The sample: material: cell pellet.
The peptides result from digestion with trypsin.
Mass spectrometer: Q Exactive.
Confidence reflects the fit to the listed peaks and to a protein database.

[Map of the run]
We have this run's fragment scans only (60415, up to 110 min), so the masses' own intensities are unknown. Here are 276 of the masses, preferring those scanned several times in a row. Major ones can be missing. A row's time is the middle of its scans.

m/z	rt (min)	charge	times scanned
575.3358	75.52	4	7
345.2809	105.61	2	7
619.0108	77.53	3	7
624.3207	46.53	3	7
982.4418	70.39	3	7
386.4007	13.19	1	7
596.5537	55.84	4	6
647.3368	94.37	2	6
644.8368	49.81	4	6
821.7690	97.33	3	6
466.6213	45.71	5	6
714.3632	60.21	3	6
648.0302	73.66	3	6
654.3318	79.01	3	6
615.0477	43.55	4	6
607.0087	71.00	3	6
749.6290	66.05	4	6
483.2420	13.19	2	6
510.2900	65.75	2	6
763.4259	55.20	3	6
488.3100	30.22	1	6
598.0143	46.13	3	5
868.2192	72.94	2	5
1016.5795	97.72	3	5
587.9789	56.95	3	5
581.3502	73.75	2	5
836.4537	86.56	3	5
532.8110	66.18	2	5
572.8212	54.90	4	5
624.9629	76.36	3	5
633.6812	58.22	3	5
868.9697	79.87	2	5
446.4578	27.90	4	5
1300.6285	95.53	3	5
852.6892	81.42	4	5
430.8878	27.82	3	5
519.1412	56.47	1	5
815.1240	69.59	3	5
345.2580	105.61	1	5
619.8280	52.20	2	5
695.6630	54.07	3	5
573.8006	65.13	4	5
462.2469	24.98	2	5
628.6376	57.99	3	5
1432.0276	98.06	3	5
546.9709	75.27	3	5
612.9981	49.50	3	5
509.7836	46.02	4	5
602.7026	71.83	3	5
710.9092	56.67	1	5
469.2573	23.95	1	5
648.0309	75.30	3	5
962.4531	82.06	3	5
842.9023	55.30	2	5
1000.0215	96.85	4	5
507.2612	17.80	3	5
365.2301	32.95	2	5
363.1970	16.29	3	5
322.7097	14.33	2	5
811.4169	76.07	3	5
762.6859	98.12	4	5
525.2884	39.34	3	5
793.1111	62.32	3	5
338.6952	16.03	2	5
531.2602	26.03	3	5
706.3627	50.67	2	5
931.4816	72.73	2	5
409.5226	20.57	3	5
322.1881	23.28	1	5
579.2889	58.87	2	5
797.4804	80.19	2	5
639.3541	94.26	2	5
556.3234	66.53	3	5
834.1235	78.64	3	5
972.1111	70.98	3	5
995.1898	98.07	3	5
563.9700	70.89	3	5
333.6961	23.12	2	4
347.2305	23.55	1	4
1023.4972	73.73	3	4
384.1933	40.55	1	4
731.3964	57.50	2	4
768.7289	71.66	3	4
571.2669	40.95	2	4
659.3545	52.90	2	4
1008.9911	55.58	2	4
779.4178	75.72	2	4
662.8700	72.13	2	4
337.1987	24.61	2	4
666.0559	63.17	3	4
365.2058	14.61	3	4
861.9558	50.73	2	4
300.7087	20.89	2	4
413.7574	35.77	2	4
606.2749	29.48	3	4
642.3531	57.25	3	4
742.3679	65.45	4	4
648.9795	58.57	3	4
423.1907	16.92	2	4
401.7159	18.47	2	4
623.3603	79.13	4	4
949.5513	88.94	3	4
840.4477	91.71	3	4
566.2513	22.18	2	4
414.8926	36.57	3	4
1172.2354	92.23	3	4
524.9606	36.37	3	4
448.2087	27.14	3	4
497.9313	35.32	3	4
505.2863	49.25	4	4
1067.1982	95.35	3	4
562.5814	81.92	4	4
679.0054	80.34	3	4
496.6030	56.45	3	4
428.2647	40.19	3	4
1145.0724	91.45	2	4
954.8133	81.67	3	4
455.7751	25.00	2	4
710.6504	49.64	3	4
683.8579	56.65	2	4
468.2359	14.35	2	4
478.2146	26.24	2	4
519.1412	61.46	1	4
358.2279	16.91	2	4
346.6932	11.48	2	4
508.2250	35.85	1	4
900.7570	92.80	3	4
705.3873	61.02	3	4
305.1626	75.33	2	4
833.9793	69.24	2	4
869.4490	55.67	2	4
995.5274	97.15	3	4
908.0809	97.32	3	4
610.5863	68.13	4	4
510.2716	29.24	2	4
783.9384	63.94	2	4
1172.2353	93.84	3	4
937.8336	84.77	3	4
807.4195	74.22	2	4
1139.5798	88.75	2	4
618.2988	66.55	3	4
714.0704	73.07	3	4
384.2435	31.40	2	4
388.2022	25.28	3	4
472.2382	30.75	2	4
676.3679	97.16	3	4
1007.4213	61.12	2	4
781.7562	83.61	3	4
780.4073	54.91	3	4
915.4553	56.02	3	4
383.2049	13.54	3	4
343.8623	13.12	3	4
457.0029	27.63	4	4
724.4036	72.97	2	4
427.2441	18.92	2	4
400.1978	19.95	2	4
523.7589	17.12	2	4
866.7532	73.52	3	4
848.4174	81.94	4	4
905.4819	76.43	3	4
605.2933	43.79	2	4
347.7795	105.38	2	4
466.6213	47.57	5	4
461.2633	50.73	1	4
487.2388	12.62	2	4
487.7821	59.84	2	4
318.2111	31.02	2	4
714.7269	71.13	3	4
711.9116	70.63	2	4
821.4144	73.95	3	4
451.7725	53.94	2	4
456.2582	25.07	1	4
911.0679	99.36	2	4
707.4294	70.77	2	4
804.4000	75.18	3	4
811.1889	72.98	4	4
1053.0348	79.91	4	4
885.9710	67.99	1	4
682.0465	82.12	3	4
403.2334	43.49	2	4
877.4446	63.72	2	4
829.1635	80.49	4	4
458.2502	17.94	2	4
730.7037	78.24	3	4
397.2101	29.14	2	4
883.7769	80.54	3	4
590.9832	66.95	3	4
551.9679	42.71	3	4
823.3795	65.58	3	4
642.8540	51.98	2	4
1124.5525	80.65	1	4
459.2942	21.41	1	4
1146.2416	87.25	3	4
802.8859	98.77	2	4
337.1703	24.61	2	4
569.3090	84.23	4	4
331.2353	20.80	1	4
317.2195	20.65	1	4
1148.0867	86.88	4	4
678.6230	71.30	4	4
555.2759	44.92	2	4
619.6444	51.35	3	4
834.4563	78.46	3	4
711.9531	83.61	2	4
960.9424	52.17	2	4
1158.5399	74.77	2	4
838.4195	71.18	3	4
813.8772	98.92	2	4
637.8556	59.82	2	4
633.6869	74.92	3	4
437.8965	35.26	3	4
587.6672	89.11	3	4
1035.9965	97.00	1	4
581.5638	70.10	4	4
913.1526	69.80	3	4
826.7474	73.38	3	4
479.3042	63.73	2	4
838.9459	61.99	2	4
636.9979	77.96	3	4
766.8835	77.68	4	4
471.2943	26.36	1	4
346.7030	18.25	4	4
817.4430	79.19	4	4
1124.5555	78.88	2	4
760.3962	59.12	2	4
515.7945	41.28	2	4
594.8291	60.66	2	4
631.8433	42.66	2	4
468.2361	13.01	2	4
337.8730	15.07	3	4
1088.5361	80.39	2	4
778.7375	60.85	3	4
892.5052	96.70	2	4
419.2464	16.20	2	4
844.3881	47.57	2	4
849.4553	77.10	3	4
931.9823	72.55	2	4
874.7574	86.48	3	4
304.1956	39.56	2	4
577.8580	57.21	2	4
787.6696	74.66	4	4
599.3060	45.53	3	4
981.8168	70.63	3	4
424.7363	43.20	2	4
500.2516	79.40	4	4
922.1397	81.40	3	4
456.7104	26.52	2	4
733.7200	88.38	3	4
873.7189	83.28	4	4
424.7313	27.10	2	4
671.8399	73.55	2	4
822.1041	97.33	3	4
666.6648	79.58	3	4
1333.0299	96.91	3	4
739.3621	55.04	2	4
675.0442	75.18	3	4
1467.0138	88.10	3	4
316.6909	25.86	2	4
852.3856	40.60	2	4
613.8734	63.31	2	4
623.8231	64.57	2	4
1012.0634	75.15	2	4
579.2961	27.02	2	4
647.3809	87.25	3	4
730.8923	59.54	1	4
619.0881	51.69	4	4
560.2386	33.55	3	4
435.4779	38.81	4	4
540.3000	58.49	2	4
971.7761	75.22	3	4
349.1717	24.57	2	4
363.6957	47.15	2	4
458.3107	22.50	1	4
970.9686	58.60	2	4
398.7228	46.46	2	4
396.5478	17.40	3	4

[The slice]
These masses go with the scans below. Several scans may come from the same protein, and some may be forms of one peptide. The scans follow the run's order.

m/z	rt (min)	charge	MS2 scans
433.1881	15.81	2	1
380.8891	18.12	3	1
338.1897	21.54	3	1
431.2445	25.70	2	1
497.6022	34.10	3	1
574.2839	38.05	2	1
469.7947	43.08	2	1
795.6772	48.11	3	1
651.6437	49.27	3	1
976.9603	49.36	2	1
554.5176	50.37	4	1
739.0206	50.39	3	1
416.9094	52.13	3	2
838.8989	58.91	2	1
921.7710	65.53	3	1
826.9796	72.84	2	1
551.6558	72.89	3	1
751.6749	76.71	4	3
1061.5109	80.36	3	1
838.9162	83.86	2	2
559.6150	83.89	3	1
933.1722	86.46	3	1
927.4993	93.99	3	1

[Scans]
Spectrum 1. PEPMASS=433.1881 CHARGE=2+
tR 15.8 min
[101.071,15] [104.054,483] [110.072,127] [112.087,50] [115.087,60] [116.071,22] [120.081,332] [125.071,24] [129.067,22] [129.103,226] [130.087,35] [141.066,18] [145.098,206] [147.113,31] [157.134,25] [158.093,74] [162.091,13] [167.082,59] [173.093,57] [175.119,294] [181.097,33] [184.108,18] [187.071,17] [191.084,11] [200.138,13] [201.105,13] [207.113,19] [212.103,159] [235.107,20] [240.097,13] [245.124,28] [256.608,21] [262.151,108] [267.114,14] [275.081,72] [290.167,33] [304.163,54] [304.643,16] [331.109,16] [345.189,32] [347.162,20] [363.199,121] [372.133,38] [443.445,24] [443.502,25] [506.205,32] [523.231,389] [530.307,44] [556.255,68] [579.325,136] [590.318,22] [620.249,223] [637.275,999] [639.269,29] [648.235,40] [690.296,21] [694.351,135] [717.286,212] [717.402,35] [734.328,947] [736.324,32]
Marked peaks: 175.119 = y1 +R | 262.151 = y2 +S | 363.199 = y3 +T | 523.231 = y4 +C(+57.02) | 637.275 = y5 +N | 734.328 = y6 +P | 158.093 = y1-NH3 | 245.124 = y2-NH3 | 345.189 = y3-H2O | 506.205 = y4-NH3 | 620.249 = y5-NH3 | 201.105 = a2 | 184.108 = int PN-CO | 212.103 = int PN | 275.081 = int NC(+57.02) | 372.133 = int PNC(+57.02) | 104.054 = imm. M | 112.087 = imm. R-NH3
Best candidate: MPNC(+57.02)TSR - almost certain, 99%

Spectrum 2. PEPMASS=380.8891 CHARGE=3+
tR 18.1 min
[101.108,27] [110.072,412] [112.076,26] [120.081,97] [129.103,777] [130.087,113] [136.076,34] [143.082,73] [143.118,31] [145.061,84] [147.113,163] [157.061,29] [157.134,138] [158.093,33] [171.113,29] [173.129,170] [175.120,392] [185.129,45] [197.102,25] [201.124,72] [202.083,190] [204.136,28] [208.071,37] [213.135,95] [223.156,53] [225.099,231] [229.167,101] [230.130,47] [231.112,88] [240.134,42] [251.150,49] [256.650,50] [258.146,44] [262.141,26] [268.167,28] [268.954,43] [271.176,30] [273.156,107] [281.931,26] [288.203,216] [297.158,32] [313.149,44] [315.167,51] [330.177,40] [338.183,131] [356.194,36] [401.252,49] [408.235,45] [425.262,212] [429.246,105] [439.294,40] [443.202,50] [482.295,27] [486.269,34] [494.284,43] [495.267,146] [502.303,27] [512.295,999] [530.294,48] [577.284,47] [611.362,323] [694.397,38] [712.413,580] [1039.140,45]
Marked peaks: 175.120 = y1 +R | 288.203 = y2 +L | 425.262 = y3 +H | 213.135 = y3++ | 512.295 = y4 +S | 256.650 = y4++ | 611.362 = y5 +V | 712.413 = y6 +T | 273.156 = b3 +KSG | 330.177 = b4 +G | 429.246 = b5 +V | 530.294 = b6 +T | 158.093 = y1-NH3 | 271.176 = y2-NH3 | 408.235 = y3-NH3 | 494.284 = y4-H2O | 495.267 = y4-NH3 | 694.397 = y6-H2O | 313.149 = b4-NH3 | 101.108 = a1 | 401.252 = a5 | 145.061 = int SG | 173.129 = int VT-CO | 197.102 = int SH-CO | 201.124 = int VT | 202.083 = int SGG | 223.156 = int HL-CO | 225.099 = int SH | 240.134 = int GVT-H2O | 251.150 = int HL | 258.146 = int GVT | 315.167 = int GGVT | 338.183 = int SHL | 110.072 = imm. H
Best candidate: KSGGVTVSHLR - almost certain, 99%

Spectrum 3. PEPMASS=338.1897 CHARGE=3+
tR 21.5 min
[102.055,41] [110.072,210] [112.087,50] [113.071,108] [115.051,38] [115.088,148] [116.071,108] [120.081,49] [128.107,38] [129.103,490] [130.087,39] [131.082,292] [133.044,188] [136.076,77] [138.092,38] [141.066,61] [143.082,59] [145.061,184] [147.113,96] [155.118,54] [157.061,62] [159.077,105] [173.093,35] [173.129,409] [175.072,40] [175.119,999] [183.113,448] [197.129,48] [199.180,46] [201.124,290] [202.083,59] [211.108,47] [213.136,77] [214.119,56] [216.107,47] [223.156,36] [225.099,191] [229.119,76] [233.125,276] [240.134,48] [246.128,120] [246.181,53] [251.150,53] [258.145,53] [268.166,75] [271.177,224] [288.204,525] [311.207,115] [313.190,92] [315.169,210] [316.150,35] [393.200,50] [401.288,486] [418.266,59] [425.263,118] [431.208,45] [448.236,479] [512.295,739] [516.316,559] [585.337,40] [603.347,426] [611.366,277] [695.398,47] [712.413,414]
Against scan 2, the neutral mass is about 128.10 Da lighter. The peaks in common include that scan's y1, y2, y3, y3++, y4, y5 and y6. Shifted by that mass: scan 2's b3 to 145.061 (b2 here), b4 to 202.083 (b3 here).
Marked peaks: 175.119 = y1 +R | 288.204 = y2 +L | 425.263 = y3 +H | 213.136 = y3++ | 512.295 = y4 +S | 611.366 = y5 +V | 712.413 = y6 +T | 145.061 = b2 +SG | 202.083 = b3 +G | 271.177 = y2-NH3 | 214.119 = int GGV | 240.134 = int GVT-H2O | 258.145 = int GVT | 315.169 = int GGVT | 110.072 = imm. H | 112.087 = imm. R-NH3
Best candidate: SGGVTVSHLR - almost certain, 99%

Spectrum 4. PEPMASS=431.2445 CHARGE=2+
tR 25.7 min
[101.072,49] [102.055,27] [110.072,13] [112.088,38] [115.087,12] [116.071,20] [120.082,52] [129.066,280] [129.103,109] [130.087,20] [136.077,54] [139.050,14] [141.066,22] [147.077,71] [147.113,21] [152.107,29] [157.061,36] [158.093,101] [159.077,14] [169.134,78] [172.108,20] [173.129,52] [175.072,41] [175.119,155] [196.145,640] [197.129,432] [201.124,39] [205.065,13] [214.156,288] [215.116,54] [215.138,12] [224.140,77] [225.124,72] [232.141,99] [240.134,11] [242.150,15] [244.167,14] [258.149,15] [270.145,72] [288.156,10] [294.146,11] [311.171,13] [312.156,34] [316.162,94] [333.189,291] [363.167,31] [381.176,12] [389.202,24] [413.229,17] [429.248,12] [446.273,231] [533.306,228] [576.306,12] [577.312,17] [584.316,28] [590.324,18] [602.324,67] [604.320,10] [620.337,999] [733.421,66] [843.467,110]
Marked peaks: 175.119 = y1 +R | 232.141 = y2 +G | 333.189 = y3 +T | 446.273 = y4 +L | 533.306 = y5 +S | 620.337 = y6 +S | 733.421 = y7 +I | 242.150 = b2 +QI | 158.093 = y1-NH3 | 215.116 = y2-NH3 | 316.162 = y3-NH3 | 429.248 = y4-NH3 | 258.149 = y5-H2O++ | 602.324 = y6-H2O | 224.140 = b2-H2O | 225.124 = b2-NH3 | 311.171 = b3-H2O | 312.156 = b3-NH3 | 101.072 = a1 | 214.156 = a2 | 141.066 = int TG-H2O | 147.077 = int SS-CO | 157.061 = int SS-H2O | 159.077 = int TG | 173.129 = int IS-CO | 175.072 = int SS | 197.129 = int LT-H2O | 201.124 = int IS | 215.138 = int LT | 270.145 = int ISS-H2O | 288.156 = int ISS | 389.202 = int SSLT | 112.088 = imm. R-NH3
Best candidate: QISSLTGR - almost certain, 99%

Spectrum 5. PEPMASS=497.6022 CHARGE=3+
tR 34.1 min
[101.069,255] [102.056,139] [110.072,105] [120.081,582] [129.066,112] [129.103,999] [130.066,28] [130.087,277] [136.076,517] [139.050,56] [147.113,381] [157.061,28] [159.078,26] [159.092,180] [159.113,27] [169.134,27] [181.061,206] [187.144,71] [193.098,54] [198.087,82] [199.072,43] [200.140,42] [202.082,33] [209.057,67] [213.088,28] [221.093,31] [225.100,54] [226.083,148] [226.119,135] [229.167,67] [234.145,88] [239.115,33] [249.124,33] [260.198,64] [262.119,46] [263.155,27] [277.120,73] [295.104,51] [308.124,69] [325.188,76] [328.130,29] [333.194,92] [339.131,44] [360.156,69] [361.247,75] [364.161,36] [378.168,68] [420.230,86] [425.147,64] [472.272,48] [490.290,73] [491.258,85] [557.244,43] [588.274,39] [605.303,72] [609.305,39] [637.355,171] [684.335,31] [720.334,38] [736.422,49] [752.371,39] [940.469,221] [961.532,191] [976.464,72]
Marked peaks: 147.113 = y1 +K | 260.198 = y2 +I | 361.247 = y3 +T | 490.290 = y4 +E | 637.355 = y5 +F | 736.422 = y6 +V | 961.532 = y8 +PQ | 129.103 = y1-H2O | 130.087 = y1-NH3 | 472.272 = y4-H2O | 226.083 = b2-H2O | 609.305 = b6-H2O | 102.056 = a1 | 325.188 = int PQV | 360.156 = int FET-H2O | 378.168 = int FET | 120.081 = imm. F
Best candidate: ENSAKPQVFETIK - almost certain, 99%

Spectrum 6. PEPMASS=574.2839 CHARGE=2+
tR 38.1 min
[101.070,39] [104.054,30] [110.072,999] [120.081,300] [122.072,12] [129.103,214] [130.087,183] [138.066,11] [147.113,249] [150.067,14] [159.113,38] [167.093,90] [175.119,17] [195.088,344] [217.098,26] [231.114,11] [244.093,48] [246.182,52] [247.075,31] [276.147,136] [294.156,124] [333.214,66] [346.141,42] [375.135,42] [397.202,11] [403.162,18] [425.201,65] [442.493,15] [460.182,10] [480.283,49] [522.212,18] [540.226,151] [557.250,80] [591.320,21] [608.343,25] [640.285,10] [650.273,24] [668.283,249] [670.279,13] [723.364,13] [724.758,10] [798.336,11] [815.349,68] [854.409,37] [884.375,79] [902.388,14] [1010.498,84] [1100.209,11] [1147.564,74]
Marked peaks: 147.113 = y1 +K | 246.182 = y2 +V | 333.214 = y3 +S | 480.283 = y4 +F | 608.343 = y5 +Q | 723.364 = y6 +D | 854.409 = y7 +M | 1010.498 = y9 +GV | 195.088 = b2 +HG | 294.156 = b3 +V | 425.201 = b4 +M | 540.226 = b5 +D | 668.283 = b6 +Q | 815.349 = b7 +F | 902.388 = b8 +S | 129.103 = y1-H2O | 130.087 = y1-NH3 | 591.320 = y5-NH3 | 276.147 = b3-H2O | 522.212 = b5-H2O | 650.273 = b6-H2O | 884.375 = b8-H2O | 167.093 = a2 | 397.202 = a4 | 640.285 = a6 | 1147.564 = parent | 244.093 = int DQ | 247.075 = int MD | 346.141 = int VMD | 375.135 = int MDQ | 403.162 = int GVMD | 101.070 = imm. Q | 104.054 = imm. M | 110.072 = imm. H | 120.081 = imm. F
Best candidate: HGVMDQFSVK - almost certain, 99%

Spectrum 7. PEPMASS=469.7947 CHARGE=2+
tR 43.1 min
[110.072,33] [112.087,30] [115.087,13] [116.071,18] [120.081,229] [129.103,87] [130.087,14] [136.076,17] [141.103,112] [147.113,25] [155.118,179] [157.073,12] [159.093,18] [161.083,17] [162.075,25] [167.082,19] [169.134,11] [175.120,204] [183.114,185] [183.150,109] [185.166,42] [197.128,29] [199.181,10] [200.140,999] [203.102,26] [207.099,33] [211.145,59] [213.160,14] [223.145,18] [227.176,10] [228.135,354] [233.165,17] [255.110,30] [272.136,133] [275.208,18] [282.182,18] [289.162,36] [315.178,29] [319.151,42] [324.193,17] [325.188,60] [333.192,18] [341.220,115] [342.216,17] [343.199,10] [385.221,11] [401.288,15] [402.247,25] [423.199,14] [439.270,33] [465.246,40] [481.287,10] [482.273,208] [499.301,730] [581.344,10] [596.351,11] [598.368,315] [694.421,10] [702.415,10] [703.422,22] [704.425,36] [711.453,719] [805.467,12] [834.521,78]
Marked peaks: 175.120 = y1 +R | 289.162 = y2 +N | 402.247 = y3 +I | 499.301 = y4 +P | 598.368 = y5 +V | 711.453 = y6 +L | 228.135 = b2 +NI | 341.220 = b3 +L | 272.136 = y2-NH3 | 385.221 = y3-NH3 | 481.287 = y4-H2O | 482.273 = y4-NH3 | 581.344 = y5-NH3 | 694.421 = y6-NH3 | 324.193 = b3-NH3 | 200.140 = a2 | 169.134 = int VP-CO | 183.150 = int PI-CO | 185.166 = int LV-CO | 197.128 = int VP | 199.181 = int IL-CO | 211.145 = int PI | 213.160 = int LV | 227.176 = int IL | 325.188 = int PIN | 112.087 = imm. R-NH3
Best candidate: NILVPINR - almost certain, 99%

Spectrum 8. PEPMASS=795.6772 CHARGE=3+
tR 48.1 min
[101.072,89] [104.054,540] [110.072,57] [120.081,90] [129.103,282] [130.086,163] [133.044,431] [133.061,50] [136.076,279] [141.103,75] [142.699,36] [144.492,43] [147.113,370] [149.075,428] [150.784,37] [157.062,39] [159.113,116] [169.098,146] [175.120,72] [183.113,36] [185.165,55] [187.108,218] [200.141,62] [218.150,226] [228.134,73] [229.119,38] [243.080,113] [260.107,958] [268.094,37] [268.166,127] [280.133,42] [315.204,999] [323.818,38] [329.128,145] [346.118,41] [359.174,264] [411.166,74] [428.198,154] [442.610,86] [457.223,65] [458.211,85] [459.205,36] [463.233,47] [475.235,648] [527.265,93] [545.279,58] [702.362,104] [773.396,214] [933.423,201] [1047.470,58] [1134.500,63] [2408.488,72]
Marked peaks: 147.113 = y1 +K | 218.150 = y2 +A | 315.204 = y3 +P | 475.235 = y4 +C(+57.02) | 702.362 = y6 +NI | 1047.470 = y9 +NC(+57.02)A | 1134.500 = y10 +S | 260.107 = b2 +MQ | 359.174 = b3 +V | 545.279 = b5 +SV | 773.396 = b7 +LD | 933.423 = b8 +C(+57.02) | 129.103 = y1-H2O | 130.086 = y1-NH3 | 200.141 = y2-H2O | 457.223 = y4-H2O | 458.211 = y4-NH3 | 243.080 = b2-NH3 | 428.198 = b4-H2O | 527.265 = b5-H2O | 141.103 = int PA-CO | 159.113 = int VS-CO | 169.098 = int PA | 187.108 = int VS | 228.134 = int QV | 229.119 = int LD | 329.128 = int C(+57.02)PA | 346.118 = int NC(+57.02)A | 459.205 = int C(+57.02)ANI | 101.072 = imm. Q | 104.054 = imm. M | 133.044 = imm. C(cam)
Best candidate: MQVSVLDC(+57.02)TGC(+57.02)SNC(+57.02)ANIC(+57.02)PAK - almost certain, 99%

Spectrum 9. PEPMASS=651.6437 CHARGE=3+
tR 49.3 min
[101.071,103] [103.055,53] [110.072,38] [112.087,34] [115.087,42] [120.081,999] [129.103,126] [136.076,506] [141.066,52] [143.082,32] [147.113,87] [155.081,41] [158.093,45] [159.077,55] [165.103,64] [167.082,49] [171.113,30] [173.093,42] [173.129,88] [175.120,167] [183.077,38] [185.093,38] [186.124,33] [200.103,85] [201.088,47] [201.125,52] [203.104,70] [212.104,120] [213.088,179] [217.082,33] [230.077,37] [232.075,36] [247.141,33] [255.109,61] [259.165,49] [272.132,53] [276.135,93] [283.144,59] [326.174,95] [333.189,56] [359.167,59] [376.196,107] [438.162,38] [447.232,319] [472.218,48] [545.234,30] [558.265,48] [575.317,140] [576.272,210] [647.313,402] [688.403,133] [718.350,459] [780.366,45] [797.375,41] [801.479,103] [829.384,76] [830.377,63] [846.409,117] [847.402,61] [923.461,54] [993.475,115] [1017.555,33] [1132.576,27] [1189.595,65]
Marked peaks: 175.120 = y1 +R | 376.196 = y3 +SN | 447.232 = y4 +A | 576.272 = y5 +E | 647.313 = y6 +A | 718.350 = y7 +A | 846.409 = y8 +Q | 993.475 = y9 +F | 159.077 = b2 +GT | 472.218 = b5 +AQN | 797.375 = b8 +PDI | 158.093 = y1-NH3 | 272.132 = y2-NH3 | 359.167 = y3-NH3 | 558.265 = y5-H2O | 829.384 = y8-NH3 | 141.066 = b2-H2O | 212.104 = b3-H2O | 115.087 = int AA-CO | 143.082 = int AA | 155.081 = int TA-H2O | 173.093 = int TA | 183.077 = int AE-H2O | 185.093 = int PD-CO | 200.103 = int AQ | 201.088 = int AE | 213.088 = int PD | 276.135 = int FQ | 326.174 = int PDI | 101.071 = imm. Q | 112.087 = imm. R-NH3 | 120.081 = imm. F | 136.076 = imm. Y
Best candidate: GTAQNPDIYFQAAEASNR - almost certain, 99%
Probable second peptide in the scan: IGDSELILETGR (2+, m/z 651.85): 171.113 = b2 | 333.189 = y3 | 575.317 = y5 | 688.403 = y6 | 1017.555 = y9

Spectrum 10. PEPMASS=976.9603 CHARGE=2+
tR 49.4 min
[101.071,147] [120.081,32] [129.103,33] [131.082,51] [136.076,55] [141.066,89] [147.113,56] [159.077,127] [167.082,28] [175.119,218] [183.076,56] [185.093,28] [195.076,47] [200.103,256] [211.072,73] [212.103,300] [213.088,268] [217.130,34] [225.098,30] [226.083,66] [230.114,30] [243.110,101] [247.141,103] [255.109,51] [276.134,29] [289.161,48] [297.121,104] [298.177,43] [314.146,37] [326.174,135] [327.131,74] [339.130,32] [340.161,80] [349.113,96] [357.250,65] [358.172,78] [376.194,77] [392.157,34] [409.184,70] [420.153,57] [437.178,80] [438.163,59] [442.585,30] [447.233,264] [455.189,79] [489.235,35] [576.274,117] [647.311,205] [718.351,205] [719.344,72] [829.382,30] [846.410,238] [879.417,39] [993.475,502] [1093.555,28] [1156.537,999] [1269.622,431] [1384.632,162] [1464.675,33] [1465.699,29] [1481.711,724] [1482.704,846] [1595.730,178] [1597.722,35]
The same neutral mass as scan 9, at another charge and at about the same time. The peaks in common include that scan's y1, y3, y4, y5, y6, y7, y8 and y9.
Marked peaks: 175.119 = y1 +R | 289.161 = y2 +N | 376.194 = y3 +S | 447.233 = y4 +A | 576.274 = y5 +E | 647.311 = y6 +A | 718.351 = y7 +A | 846.410 = y8 +Q | 993.475 = y9 +F | 1156.537 = y10 +Y | 1269.622 = y11 +I | 1481.711 = y13 +PD | 1595.730 = y14 +N | 159.077 = b2 +GT | 230.114 = b3 +A | 358.172 = b4 +Q | 829.382 = y8-NH3 | 1464.675 = y13-NH3 | 141.066 = b2-H2O | 212.103 = b3-H2O | 340.161 = b4-H2O | 455.189 = b5-NH3 | 131.082 = a2 | 185.093 = int PD-CO | 200.103 = int AQ | 213.088 = int PD | 243.110 = int QN | 276.134 = int FQ | 314.146 = int AQN | 326.174 = int PDI | 327.131 = int NPD | 489.235 = int PDIY | 101.071 = imm. Q | 120.081 = imm. F | 136.076 = imm. Y | 1482.704 = y13 iso1
Best candidate: GTAQNPDIYFQAAEASNR - almost certain, 99%

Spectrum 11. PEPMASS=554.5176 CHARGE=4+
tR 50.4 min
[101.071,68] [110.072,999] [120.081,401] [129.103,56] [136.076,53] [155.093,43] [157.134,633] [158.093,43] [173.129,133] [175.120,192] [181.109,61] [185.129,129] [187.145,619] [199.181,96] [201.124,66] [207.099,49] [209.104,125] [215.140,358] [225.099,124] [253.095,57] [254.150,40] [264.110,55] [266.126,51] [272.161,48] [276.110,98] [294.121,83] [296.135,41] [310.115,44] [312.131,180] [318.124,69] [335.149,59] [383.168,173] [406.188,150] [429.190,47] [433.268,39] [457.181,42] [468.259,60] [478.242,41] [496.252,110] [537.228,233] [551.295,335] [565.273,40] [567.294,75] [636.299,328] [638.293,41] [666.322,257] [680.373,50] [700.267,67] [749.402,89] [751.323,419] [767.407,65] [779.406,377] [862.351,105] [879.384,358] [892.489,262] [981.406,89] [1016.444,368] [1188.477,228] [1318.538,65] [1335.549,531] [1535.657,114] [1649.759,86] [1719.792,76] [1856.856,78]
Marked peaks: 175.120 = y1 +R | 335.149 = y2 +C(+57.02) | 406.188 = y3 +A | 537.228 = y4 +M | 636.299 = y5 +V | 751.323 = y6 +D | 879.384 = y7 +Q | 1016.444 = y8 +H | 1335.549 = y11 +FGD | 1719.792 = y15 | 1856.856 = y16 +H | 185.129 = b2 +AL | 272.161 = b3 +S | 496.252 = b5 +SH | 567.294 = b6 +A | 680.373 = b7 +L | 767.407 = b8 +S | 158.093 = y1-NH3 | 318.124 = y2-NH3 | 862.351 = y7-NH3 | 1318.538 = y11-NH3 | 254.150 = b3-H2O | 478.242 = b5-H2O | 749.402 = b8-H2O | 157.134 = a2 | 468.259 = a5 | 173.129 = int LS-CO | 181.109 = int HA-CO | 201.124 = int LS | 209.104 = int HA | 225.099 = int SH | 253.095 = int DH | 266.126 = int HQ | 294.121 = int SSH-H2O | 296.135 = int SHA | 310.115 = int GDH | 312.131 = int SSH | 383.168 = int SSHA | 457.181 = int FGDH | 101.071 = imm. Q | 110.072 = imm. H | 120.081 = imm. F
Best candidate: ALSSHALSIFGDHQDVMAC(+57.02)R - almost certain, 99%

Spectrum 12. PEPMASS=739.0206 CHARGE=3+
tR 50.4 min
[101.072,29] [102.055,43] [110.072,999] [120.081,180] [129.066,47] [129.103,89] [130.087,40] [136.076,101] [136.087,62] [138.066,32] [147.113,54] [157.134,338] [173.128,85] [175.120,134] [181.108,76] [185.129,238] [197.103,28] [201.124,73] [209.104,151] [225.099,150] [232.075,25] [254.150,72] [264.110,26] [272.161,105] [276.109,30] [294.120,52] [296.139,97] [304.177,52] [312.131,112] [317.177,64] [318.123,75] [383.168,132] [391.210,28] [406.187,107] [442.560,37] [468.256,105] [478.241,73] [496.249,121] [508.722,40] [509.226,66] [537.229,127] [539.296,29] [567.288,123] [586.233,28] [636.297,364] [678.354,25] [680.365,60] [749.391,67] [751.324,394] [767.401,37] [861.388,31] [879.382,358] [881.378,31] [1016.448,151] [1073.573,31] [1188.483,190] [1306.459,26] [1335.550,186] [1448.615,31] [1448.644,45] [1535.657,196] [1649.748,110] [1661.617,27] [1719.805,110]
The same neutral mass as scan 11, in a different charge state and at about the same time. Shared peaks include scan 11's y3, y4, y5, y6, y7, y8, y11 and y15.
Marked peaks: 175.120 = y1 +R | 406.187 = y3 +AC(+57.02) | 537.229 = y4 +M | 636.297 = y5 +V | 751.324 = y6 +D | 879.382 = y7 +Q | 1016.448 = y8 +H | 508.722 = y8++ | 1188.483 = y10 +GD | 1335.550 = y11 +F | 1448.644 = y12 +I | 1535.657 = y13 +S | 1719.805 = y15 +AL | 185.129 = b2 +AL | 272.161 = b3 +S | 496.249 = b5 +SH | 567.288 = b6 +A | 680.365 = b7 +L | 767.401 = b8 +S | 318.123 = y2-NH3 | 586.233 = y10-NH3++ | 254.150 = b3-H2O | 478.241 = b5-H2O | 749.391 = b8-H2O | 157.134 = a2 | 468.256 = a5 | 539.296 = a6 | 173.128 = int LS-CO | 181.108 = int HA-CO | 197.103 = int SH-CO | 201.124 = int LS | 209.104 = int HA | 225.099 = int SH | 232.075 = int AC(+57.02) | 294.120 = int SSH-H2O | 312.131 = int SSH | 383.168 = int SSHA | 101.072 = imm. Q | 110.072 = imm. H | 120.081 = imm. F
Best candidate: ALSSHALSIFGDHQDVMAC(+57.02)R - almost certain, 99%

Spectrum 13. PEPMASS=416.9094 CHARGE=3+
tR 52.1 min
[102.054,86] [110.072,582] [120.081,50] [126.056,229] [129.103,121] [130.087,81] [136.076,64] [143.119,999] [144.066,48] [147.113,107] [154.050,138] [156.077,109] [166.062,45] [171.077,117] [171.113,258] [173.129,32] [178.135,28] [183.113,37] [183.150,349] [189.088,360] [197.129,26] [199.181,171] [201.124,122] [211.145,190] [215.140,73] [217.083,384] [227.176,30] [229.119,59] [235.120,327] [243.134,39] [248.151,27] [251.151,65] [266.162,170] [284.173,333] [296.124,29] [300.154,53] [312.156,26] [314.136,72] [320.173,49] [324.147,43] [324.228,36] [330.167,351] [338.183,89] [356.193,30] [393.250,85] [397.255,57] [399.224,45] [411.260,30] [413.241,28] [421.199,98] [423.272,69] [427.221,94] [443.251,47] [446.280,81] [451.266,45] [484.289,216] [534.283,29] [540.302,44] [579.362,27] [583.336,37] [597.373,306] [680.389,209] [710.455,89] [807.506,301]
Marked peaks: 147.113 = y1 +K | 446.280 = y3 +WI | 583.336 = y4 +H | 680.389 = y5 +P | 171.113 = b2 +GI | 129.103 = y1-H2O | 130.087 = y1-NH3 | 143.119 = a2 | 300.154 = int AVE | 399.224 = int AVEV | 413.241 = int IAVE | 421.199 = int PHW | 534.283 = int PHWI | 102.054 = imm. E | 110.072 = imm. H
Best candidate: GIAVEVPHWIK - almost certain, 99%
Probable second peptide in the scan: SEIIPIISLHK (3+, m/z 417.26): 217.083 = b2 | 284.173 = y2 | 330.167 = b3 | 397.255 = y3 | 443.251 = b4 | 484.289 = y4 | 540.302 = b5 | 597.373 = y5 | 710.455 = y6 | 807.506 = y7

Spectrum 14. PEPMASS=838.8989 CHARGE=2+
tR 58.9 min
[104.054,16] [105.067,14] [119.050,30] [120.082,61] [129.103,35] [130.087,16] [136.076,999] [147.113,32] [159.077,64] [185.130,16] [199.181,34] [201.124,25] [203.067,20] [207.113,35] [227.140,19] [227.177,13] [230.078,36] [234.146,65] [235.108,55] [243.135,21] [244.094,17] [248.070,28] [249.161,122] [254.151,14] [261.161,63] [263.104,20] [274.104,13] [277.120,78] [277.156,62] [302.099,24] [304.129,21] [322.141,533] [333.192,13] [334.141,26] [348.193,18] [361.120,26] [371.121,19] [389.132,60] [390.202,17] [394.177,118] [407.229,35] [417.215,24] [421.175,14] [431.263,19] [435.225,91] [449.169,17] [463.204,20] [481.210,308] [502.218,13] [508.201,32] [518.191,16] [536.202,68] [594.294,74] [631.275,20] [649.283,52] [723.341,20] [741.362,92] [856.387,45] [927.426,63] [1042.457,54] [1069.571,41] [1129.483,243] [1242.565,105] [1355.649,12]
Marked peaks: 147.113 = y1 +K | 234.146 = y2 +S | 394.177 = y3 +C(+57.02) | 481.210 = y4 +S | 594.294 = y5 +I | 741.362 = y6 +F | 856.387 = y7 +D | 927.426 = y8 +A | 1042.457 = y9 +D | 1129.483 = y10 +S | 1242.565 = y11 +I | 1355.649 = y12 +L | 159.077 = b2 +SA | 322.141 = b3 +Y | 435.225 = b4 +L | 129.103 = y1-H2O | 130.087 = y1-NH3 | 304.129 = b3-H2O | 417.215 = b4-H2O | 407.229 = a4 | 199.181 = int LI-CO | 201.124 = int IS | 203.067 = int SD | 207.113 = int AY-CO | 227.177 = int LI | 235.108 = int AY | 248.070 = int SC(+57.02) | 249.161 = int YL-CO | 261.161 = int FI | 263.104 = int DF | 274.104 = int SDA | 277.156 = int YL | 302.099 = int DAD | 334.141 = int ADF | 348.193 = int AYL | 389.132 = int SDAD | 449.169 = int DADF | 120.082 = imm. F | 136.076 = imm. Y
Best candidate: SAYLISDADFISC(+57.02)SK - almost certain, 99%

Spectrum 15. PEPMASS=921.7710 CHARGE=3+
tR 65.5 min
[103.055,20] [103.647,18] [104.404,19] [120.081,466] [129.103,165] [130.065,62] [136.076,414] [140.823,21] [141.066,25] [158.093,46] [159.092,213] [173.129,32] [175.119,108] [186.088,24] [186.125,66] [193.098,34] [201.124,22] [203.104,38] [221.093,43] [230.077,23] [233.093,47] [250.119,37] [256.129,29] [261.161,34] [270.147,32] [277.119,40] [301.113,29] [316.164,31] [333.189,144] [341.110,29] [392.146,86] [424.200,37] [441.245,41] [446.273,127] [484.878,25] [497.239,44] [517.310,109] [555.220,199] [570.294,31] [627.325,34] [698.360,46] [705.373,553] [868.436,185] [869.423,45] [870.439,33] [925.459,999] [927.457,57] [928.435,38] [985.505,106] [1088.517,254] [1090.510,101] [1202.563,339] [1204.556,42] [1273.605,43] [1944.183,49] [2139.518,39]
Marked peaks: 175.119 = y1 +R | 333.189 = y3 +GT | 446.273 = y4 +L | 517.310 = y5 +A | 705.373 = y7 +GM | 868.436 = y8 +Y | 925.459 = y9 +G | 1088.517 = y10 +Y | 1202.563 = y11 +N | 1273.605 = y12 +A | 186.125 = b2 +GK | 441.245 = b5 +GPT | 627.325 = b6 +W | 698.360 = b7 +A | 985.505 = b10 +SSL | 158.093 = y1-NH3 | 316.164 = y3-NH3 | 173.129 = int SL-CO | 186.088 = int NA | 193.098 = int YG-CO | 201.124 = int SL | 221.093 = int YG | 230.077 = int DN | 256.129 = int GPT | 261.161 = int LF | 277.119 = int FE | 301.113 = int DNA | 392.146 = int FED | 120.081 = imm. F | 136.076 = imm. Y | 159.092 = imm. W
Best candidate: GKGPTWASSLFEDNANYGYGMALGTR - almost certain, 99%

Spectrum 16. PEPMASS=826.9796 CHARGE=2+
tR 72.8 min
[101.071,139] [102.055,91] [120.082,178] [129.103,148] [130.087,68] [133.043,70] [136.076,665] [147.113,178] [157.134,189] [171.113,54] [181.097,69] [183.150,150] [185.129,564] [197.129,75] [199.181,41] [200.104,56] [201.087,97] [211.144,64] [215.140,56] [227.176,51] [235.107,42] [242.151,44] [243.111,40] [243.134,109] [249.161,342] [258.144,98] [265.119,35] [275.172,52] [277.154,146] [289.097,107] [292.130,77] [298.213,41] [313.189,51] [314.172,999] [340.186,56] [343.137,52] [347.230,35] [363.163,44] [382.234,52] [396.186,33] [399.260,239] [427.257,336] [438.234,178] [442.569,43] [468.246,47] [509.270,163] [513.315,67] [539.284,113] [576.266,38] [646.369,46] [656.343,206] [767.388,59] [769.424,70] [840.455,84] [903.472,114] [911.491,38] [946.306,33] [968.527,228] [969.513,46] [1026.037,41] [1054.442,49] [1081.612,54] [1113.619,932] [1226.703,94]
Marked peaks: 147.113 = y1 +K | 347.230 = y3 +SL | 1113.619 = y10 | 1226.703 = y11 +I | 185.129 = b2 +LA | 314.172 = b3 +E | 427.257 = b4 +I | 129.103 = y1-H2O | 130.087 = y1-NH3 | 157.134 = a2 | 399.260 = a4 | 171.113 = int AV | 183.150 = int IP-CO | 199.181 = int II-CO | 200.104 = int QA | 201.087 = int AE | 211.144 = int IP | 215.140 = int EI-CO | 227.176 = int II | 243.134 = int EI | 340.186 = int PIE | 468.246 = int PIEQ | 539.284 = int PIEQA | 101.071 = imm. Q | 102.055 = imm. E
Best candidate: LAEIIPIEQAVESLK - almost certain, 99%
Probable second peptide in the scan: IYTSEYC(+57.02)QLNGALGAALFAYQK (3+, m/z 827.75): 275.172 = y2 | 277.154 = b2 | 438.234 = y3 | 509.270 = y4 | 656.343 = y5 | 769.424 = y6 | 968.527 = y9 | 1081.612 = y10

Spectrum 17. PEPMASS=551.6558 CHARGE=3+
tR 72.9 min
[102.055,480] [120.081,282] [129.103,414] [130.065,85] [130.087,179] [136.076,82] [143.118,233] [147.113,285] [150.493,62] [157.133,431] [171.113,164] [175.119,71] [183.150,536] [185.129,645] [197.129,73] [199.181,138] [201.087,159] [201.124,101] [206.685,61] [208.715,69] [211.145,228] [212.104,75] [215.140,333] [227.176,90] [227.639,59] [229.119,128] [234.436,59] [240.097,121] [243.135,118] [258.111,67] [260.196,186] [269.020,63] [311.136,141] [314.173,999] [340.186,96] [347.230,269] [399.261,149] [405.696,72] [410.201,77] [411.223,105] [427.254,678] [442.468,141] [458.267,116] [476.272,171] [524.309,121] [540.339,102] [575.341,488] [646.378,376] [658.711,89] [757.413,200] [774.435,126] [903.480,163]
The same neutral mass as scan 16, at another charge and at about the same time. Recurring here: that scan's b2, b3, b4, y1 and y3.
Marked peaks: 147.113 = y1 +K | 260.196 = y2 +L | 347.230 = y3 +S | 476.272 = y4 +E | 575.341 = y5 +V | 646.378 = y6 +A | 774.435 = y7 +Q | 903.480 = y8 +E | 185.129 = b2 +LA | 314.173 = b3 +E | 427.254 = b4 +I | 540.339 = b5 +I | 129.103 = y1-H2O | 130.087 = y1-NH3 | 757.413 = y7-NH3 | 157.133 = a2 | 399.261 = a4 | 143.118 = int AV-CO | 171.113 = int AV | 183.150 = int IP-CO | 199.181 = int II-CO | 201.087 = int AE | 201.124 = int SL | 211.145 = int IP | 215.140 = int EI-CO | 227.176 = int II | 229.119 = int VE | 243.135 = int EI | 340.186 = int PIE | 102.055 = imm. E
Best candidate: LAEIIPIEQAVESLK - almost certain, 99%

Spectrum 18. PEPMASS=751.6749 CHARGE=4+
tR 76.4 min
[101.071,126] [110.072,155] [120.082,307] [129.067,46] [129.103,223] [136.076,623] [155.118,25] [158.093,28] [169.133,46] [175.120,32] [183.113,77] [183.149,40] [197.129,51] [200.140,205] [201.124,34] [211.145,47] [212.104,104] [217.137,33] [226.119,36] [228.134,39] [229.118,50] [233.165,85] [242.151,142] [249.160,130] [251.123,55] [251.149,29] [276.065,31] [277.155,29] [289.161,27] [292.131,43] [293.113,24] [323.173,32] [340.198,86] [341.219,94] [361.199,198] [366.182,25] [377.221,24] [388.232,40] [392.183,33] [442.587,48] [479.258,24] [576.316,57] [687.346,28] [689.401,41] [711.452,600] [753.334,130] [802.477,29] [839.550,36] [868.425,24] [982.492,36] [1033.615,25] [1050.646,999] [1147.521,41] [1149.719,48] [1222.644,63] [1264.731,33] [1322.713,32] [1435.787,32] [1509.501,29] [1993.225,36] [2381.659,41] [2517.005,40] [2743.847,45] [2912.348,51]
Marked peaks: 175.120 = y1 +R | 289.161 = y3 +GG | 388.232 = y4 +V | 711.452 = y7 +PII | 839.550 = y8 +K | 1050.646 = y10 +PN | 1149.719 = y11 +V | 1264.731 = y12 +D | 129.067 = b2 +GA | 242.151 = b3 +L | 1222.644 = b11 | 158.093 = y1-NH3 | 1033.615 = y10-NH3 | 101.071 = a2 | 169.133 = int VP-CO | 183.149 = int PL-CO | 197.129 = int VP | 201.124 = int LD-CO | 211.145 = int PL | 212.104 = int PN | 229.118 = int LD | 249.160 = int LY-CO | 251.149 = int LH | 277.155 = int LY | 292.131 = int GAY | 293.113 = int YE | 340.198 = int PNK | 392.183 = int YID | 576.316 = int PLHLD | 689.401 = int PLHLDI | 110.072 = imm. H | 136.076 = imm. Y
Best candidate: GALYEPLHLDILGAYIDVPNKPIIVGGR - highly likely, 90%

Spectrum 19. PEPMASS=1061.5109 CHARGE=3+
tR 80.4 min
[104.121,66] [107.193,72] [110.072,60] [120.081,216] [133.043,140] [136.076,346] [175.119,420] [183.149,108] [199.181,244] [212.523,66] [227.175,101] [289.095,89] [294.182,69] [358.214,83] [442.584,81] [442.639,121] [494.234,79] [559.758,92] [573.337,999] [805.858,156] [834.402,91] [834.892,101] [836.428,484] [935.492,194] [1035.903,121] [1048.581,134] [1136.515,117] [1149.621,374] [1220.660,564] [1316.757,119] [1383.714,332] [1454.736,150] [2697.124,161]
Marked peaks: 175.119 = y1 +R | 494.234 = y4 +FGD | 836.428 = y7 +TQL | 935.492 = y8 +V | 1048.581 = y9 +L | 1149.621 = y10 +T | 1220.660 = y11 +A | 1383.714 = y12 +Y | 1454.736 = y13 +A | 834.402 = y15-NH3++ | 1136.515 = b10-NH3 | 199.181 = int LL-CO | 227.175 = int LL | 289.095 = int GAC(+57.02) | 110.072 = imm. H | 120.081 = imm. F | 133.043 = imm. C(cam) | 136.076 = imm. Y
Best candidate: QPLLEFHGAC(+57.02)AGC(+57.02)GETAYATLVTQLFGDR - highly likely, 90%

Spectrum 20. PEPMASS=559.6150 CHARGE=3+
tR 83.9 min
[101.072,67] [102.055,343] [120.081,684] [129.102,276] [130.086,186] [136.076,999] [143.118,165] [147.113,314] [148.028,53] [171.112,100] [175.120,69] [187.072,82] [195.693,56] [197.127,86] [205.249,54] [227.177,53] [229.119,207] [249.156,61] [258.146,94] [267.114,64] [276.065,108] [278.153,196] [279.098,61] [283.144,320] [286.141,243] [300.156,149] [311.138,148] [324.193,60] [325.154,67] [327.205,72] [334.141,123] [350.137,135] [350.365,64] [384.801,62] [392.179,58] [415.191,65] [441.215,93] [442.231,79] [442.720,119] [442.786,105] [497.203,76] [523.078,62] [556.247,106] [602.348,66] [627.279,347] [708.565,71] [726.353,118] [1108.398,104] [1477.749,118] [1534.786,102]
Marked peaks: 147.113 = y1 +K | 278.153 = y2 +M | 441.215 = y3 +Y | 556.247 = y4 +D | 627.279 = y5 +A | 726.353 = y6 +V | 311.138 = b2 +FY | 129.102 = y1-H2O | 130.086 = y1-NH3 | 283.144 = a2 | 143.118 = int AV-CO | 171.112 = int AV | 187.072 = int DA | 229.119 = int ID | 279.098 = int DY | 286.141 = int DAV | 300.156 = int IDA | 350.137 = int ADY | 392.179 = int YID | 102.055 = imm. E | 120.081 = imm. F | 136.076 = imm. Y
Best candidate: FYIDAVEIVADYMK - almost certain, 99%

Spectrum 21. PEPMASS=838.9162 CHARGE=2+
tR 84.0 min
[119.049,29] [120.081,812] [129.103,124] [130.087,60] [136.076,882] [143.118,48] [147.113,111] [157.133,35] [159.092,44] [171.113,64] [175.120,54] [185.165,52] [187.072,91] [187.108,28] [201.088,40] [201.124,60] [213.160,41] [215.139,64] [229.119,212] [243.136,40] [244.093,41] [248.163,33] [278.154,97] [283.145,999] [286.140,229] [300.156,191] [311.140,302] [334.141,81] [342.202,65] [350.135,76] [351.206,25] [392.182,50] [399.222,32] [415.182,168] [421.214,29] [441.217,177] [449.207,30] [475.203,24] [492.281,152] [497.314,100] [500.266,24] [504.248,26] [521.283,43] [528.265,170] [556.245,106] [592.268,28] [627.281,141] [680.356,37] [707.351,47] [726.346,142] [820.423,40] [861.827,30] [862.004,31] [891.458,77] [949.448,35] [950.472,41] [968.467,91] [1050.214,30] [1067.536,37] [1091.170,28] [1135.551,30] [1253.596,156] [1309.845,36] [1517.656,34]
Same neutral mass as scan 20, at another charge and at about the same time. Shared peaks include scan 20's b2, y1, y2, y3, y4, y5 and y6.
Marked peaks: 147.113 = y1 +K | 278.154 = y2 +M | 441.217 = y3 +Y | 556.245 = y4 +D | 627.281 = y5 +A | 726.346 = y6 +V | 968.467 = y8 +EI | 1067.536 = y9 +V | 1253.596 = y11 +DA | 311.140 = b2 +FY | 129.103 = y1-H2O | 130.087 = y1-NH3 | 950.472 = y8-H2O | 592.268 = b5-H2O | 283.145 = a2 | 143.118 = int AV-CO | 171.113 = int AV | 185.165 = int IV-CO | 187.072 = int DA | 201.124 = int ID-CO | 213.160 = int IV | 215.139 = int EI-CO | 229.119 = int ID | 243.136 = int EI | 286.140 = int DAV | 300.156 = int IDA | 342.202 = int VEI | 350.135 = int ADY | 392.182 = int YID | 399.222 = int IDAV | 415.182 = int DAVE | 449.207 = int VADY | 120.081 = imm. F | 136.076 = imm. Y
Best candidate: FYIDAVEIVADYMK - almost certain, 99%

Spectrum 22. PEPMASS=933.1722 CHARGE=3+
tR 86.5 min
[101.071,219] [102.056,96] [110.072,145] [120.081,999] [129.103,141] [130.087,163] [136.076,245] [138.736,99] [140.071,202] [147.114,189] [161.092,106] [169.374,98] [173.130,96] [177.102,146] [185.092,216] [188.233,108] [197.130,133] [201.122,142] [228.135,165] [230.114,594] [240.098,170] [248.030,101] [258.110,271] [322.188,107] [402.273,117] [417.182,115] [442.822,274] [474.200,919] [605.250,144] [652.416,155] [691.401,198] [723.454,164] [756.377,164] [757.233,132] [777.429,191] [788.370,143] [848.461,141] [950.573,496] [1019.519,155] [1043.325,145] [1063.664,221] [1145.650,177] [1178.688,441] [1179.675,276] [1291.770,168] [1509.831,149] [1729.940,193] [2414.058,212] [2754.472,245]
Marked peaks: 147.114 = y1 +K | 402.273 = y4 +AAI | 652.416 = y6 +HL | 723.454 = y7 +A | 950.573 = y10 +GGI | 1063.664 = y11 +L | 1178.688 = y12 +D | 1291.770 = y13 +I | 230.114 = b2 +QT | 129.103 = y1-H2O | 130.087 = y1-NH3 | 1145.650 = y23-NH3++ | 417.182 = b4-NH3 | 474.200 = b5-NH3 | 605.250 = b6-NH3 | 788.370 = b8-H2O | 101.071 = a1 | 228.135 = int VQ | 240.098 = int QE-H2O | 258.110 = int QE | 322.188 = int IAH | 102.056 = imm. E | 110.072 = imm. H | 120.081 = imm. F
Best candidate: QTGFGMLASGSVQEIIDLGGIAHLAAIK - highly likely, 90%

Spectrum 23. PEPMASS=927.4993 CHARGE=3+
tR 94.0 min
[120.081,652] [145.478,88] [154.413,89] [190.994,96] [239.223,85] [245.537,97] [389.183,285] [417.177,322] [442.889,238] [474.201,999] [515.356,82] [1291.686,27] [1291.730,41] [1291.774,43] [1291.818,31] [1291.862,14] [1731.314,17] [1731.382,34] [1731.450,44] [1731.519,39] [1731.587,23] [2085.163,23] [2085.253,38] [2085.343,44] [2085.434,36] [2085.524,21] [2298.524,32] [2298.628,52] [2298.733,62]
Marked peaks: 515.356 = y5 | 1291.774 = y13 | 417.177 = b4 | 474.201 = b5 +G | 389.183 = a4 | 120.081 = imm. F
Best candidate: (-17.03)-QTGFGMLASGSVQEIIDLGGIAHLAAIK - about even, 60%; else anything else - about even, 40%

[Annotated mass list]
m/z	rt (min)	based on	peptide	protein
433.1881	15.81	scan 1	MPNC(+57.02)TSR	nifJ
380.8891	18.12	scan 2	KSGGVTVSHLR	nifJ
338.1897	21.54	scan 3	SGGVTVSHLR	nifJ
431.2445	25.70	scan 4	QISSLTGR	nifJ
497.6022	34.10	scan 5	ENSAKPQVFETIK	nifJ
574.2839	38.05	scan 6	HGVMDQFSVK	nifJ
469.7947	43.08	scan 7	NILVPINR	nifJ
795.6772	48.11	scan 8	MQVSVLDC(+57.02)TGC(+57.02)SNC(+57.02)ANIC(+57.02)PAK	nifJ
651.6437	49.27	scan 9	GTAQNPDIYFQAAEASNR	nifJ
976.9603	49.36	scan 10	GTAQNPDIYFQAAEASNR	nifJ
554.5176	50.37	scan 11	ALSSHALSIFGDHQDVMAC(+57.02)R	nifJ
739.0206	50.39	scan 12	ALSSHALSIFGDHQDVMAC(+57.02)R	nifJ
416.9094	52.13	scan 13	GIAVEVPHWIK	nifJ
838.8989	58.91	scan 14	SAYLISDADFISC(+57.02)SK	nifJ
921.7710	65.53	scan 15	GKGPTWASSLFEDNANYGYGMALGTR	nifJ
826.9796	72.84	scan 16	LAEIIPIEQAVESLK	nifJ
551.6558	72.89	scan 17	LAEIIPIEQAVESLK	nifJ
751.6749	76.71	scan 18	GALYEPLHLDILGAYIDVPNKPIIVGGR	nifJ
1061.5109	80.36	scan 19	QPLLEFHGAC(+57.02)AGC(+57.02)GETAYATLVTQLFGDR	nifJ
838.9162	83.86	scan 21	FYIDAVEIVADYMK	nifJ
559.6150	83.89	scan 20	FYIDAVEIVADYMK	nifJ
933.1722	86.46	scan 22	QTGFGMLASGSVQEIIDLGGIAHLAAIK	nifJ
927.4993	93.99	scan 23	(-17.03)-QTGFGMLASGSVQEIIDLGGIAHLAAIK (uncertain)	nifJ, if the peptide is right

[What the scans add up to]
- Scans 1, 2, 3, 4, 5, 6, 7, 8, 9, 10, 11, 12, 13, 14, 15, 16, 17, 18, 19, 20, 21 and 22: 18 peptides of Pyruvate:ferredoxin (Flavodoxin) oxidoreductase (nifJ, A0AAE6IUL6, Treponema phagedenis). These scans cover residues 115-162, 217-256, 334-361, 458-468, 476-490, 568-582, 639-646, 665-671, 676-686, 713-725, 738-758, 788-797, 803-831 and 859-884 of its 1202 residues. Scan 23 may belong here too.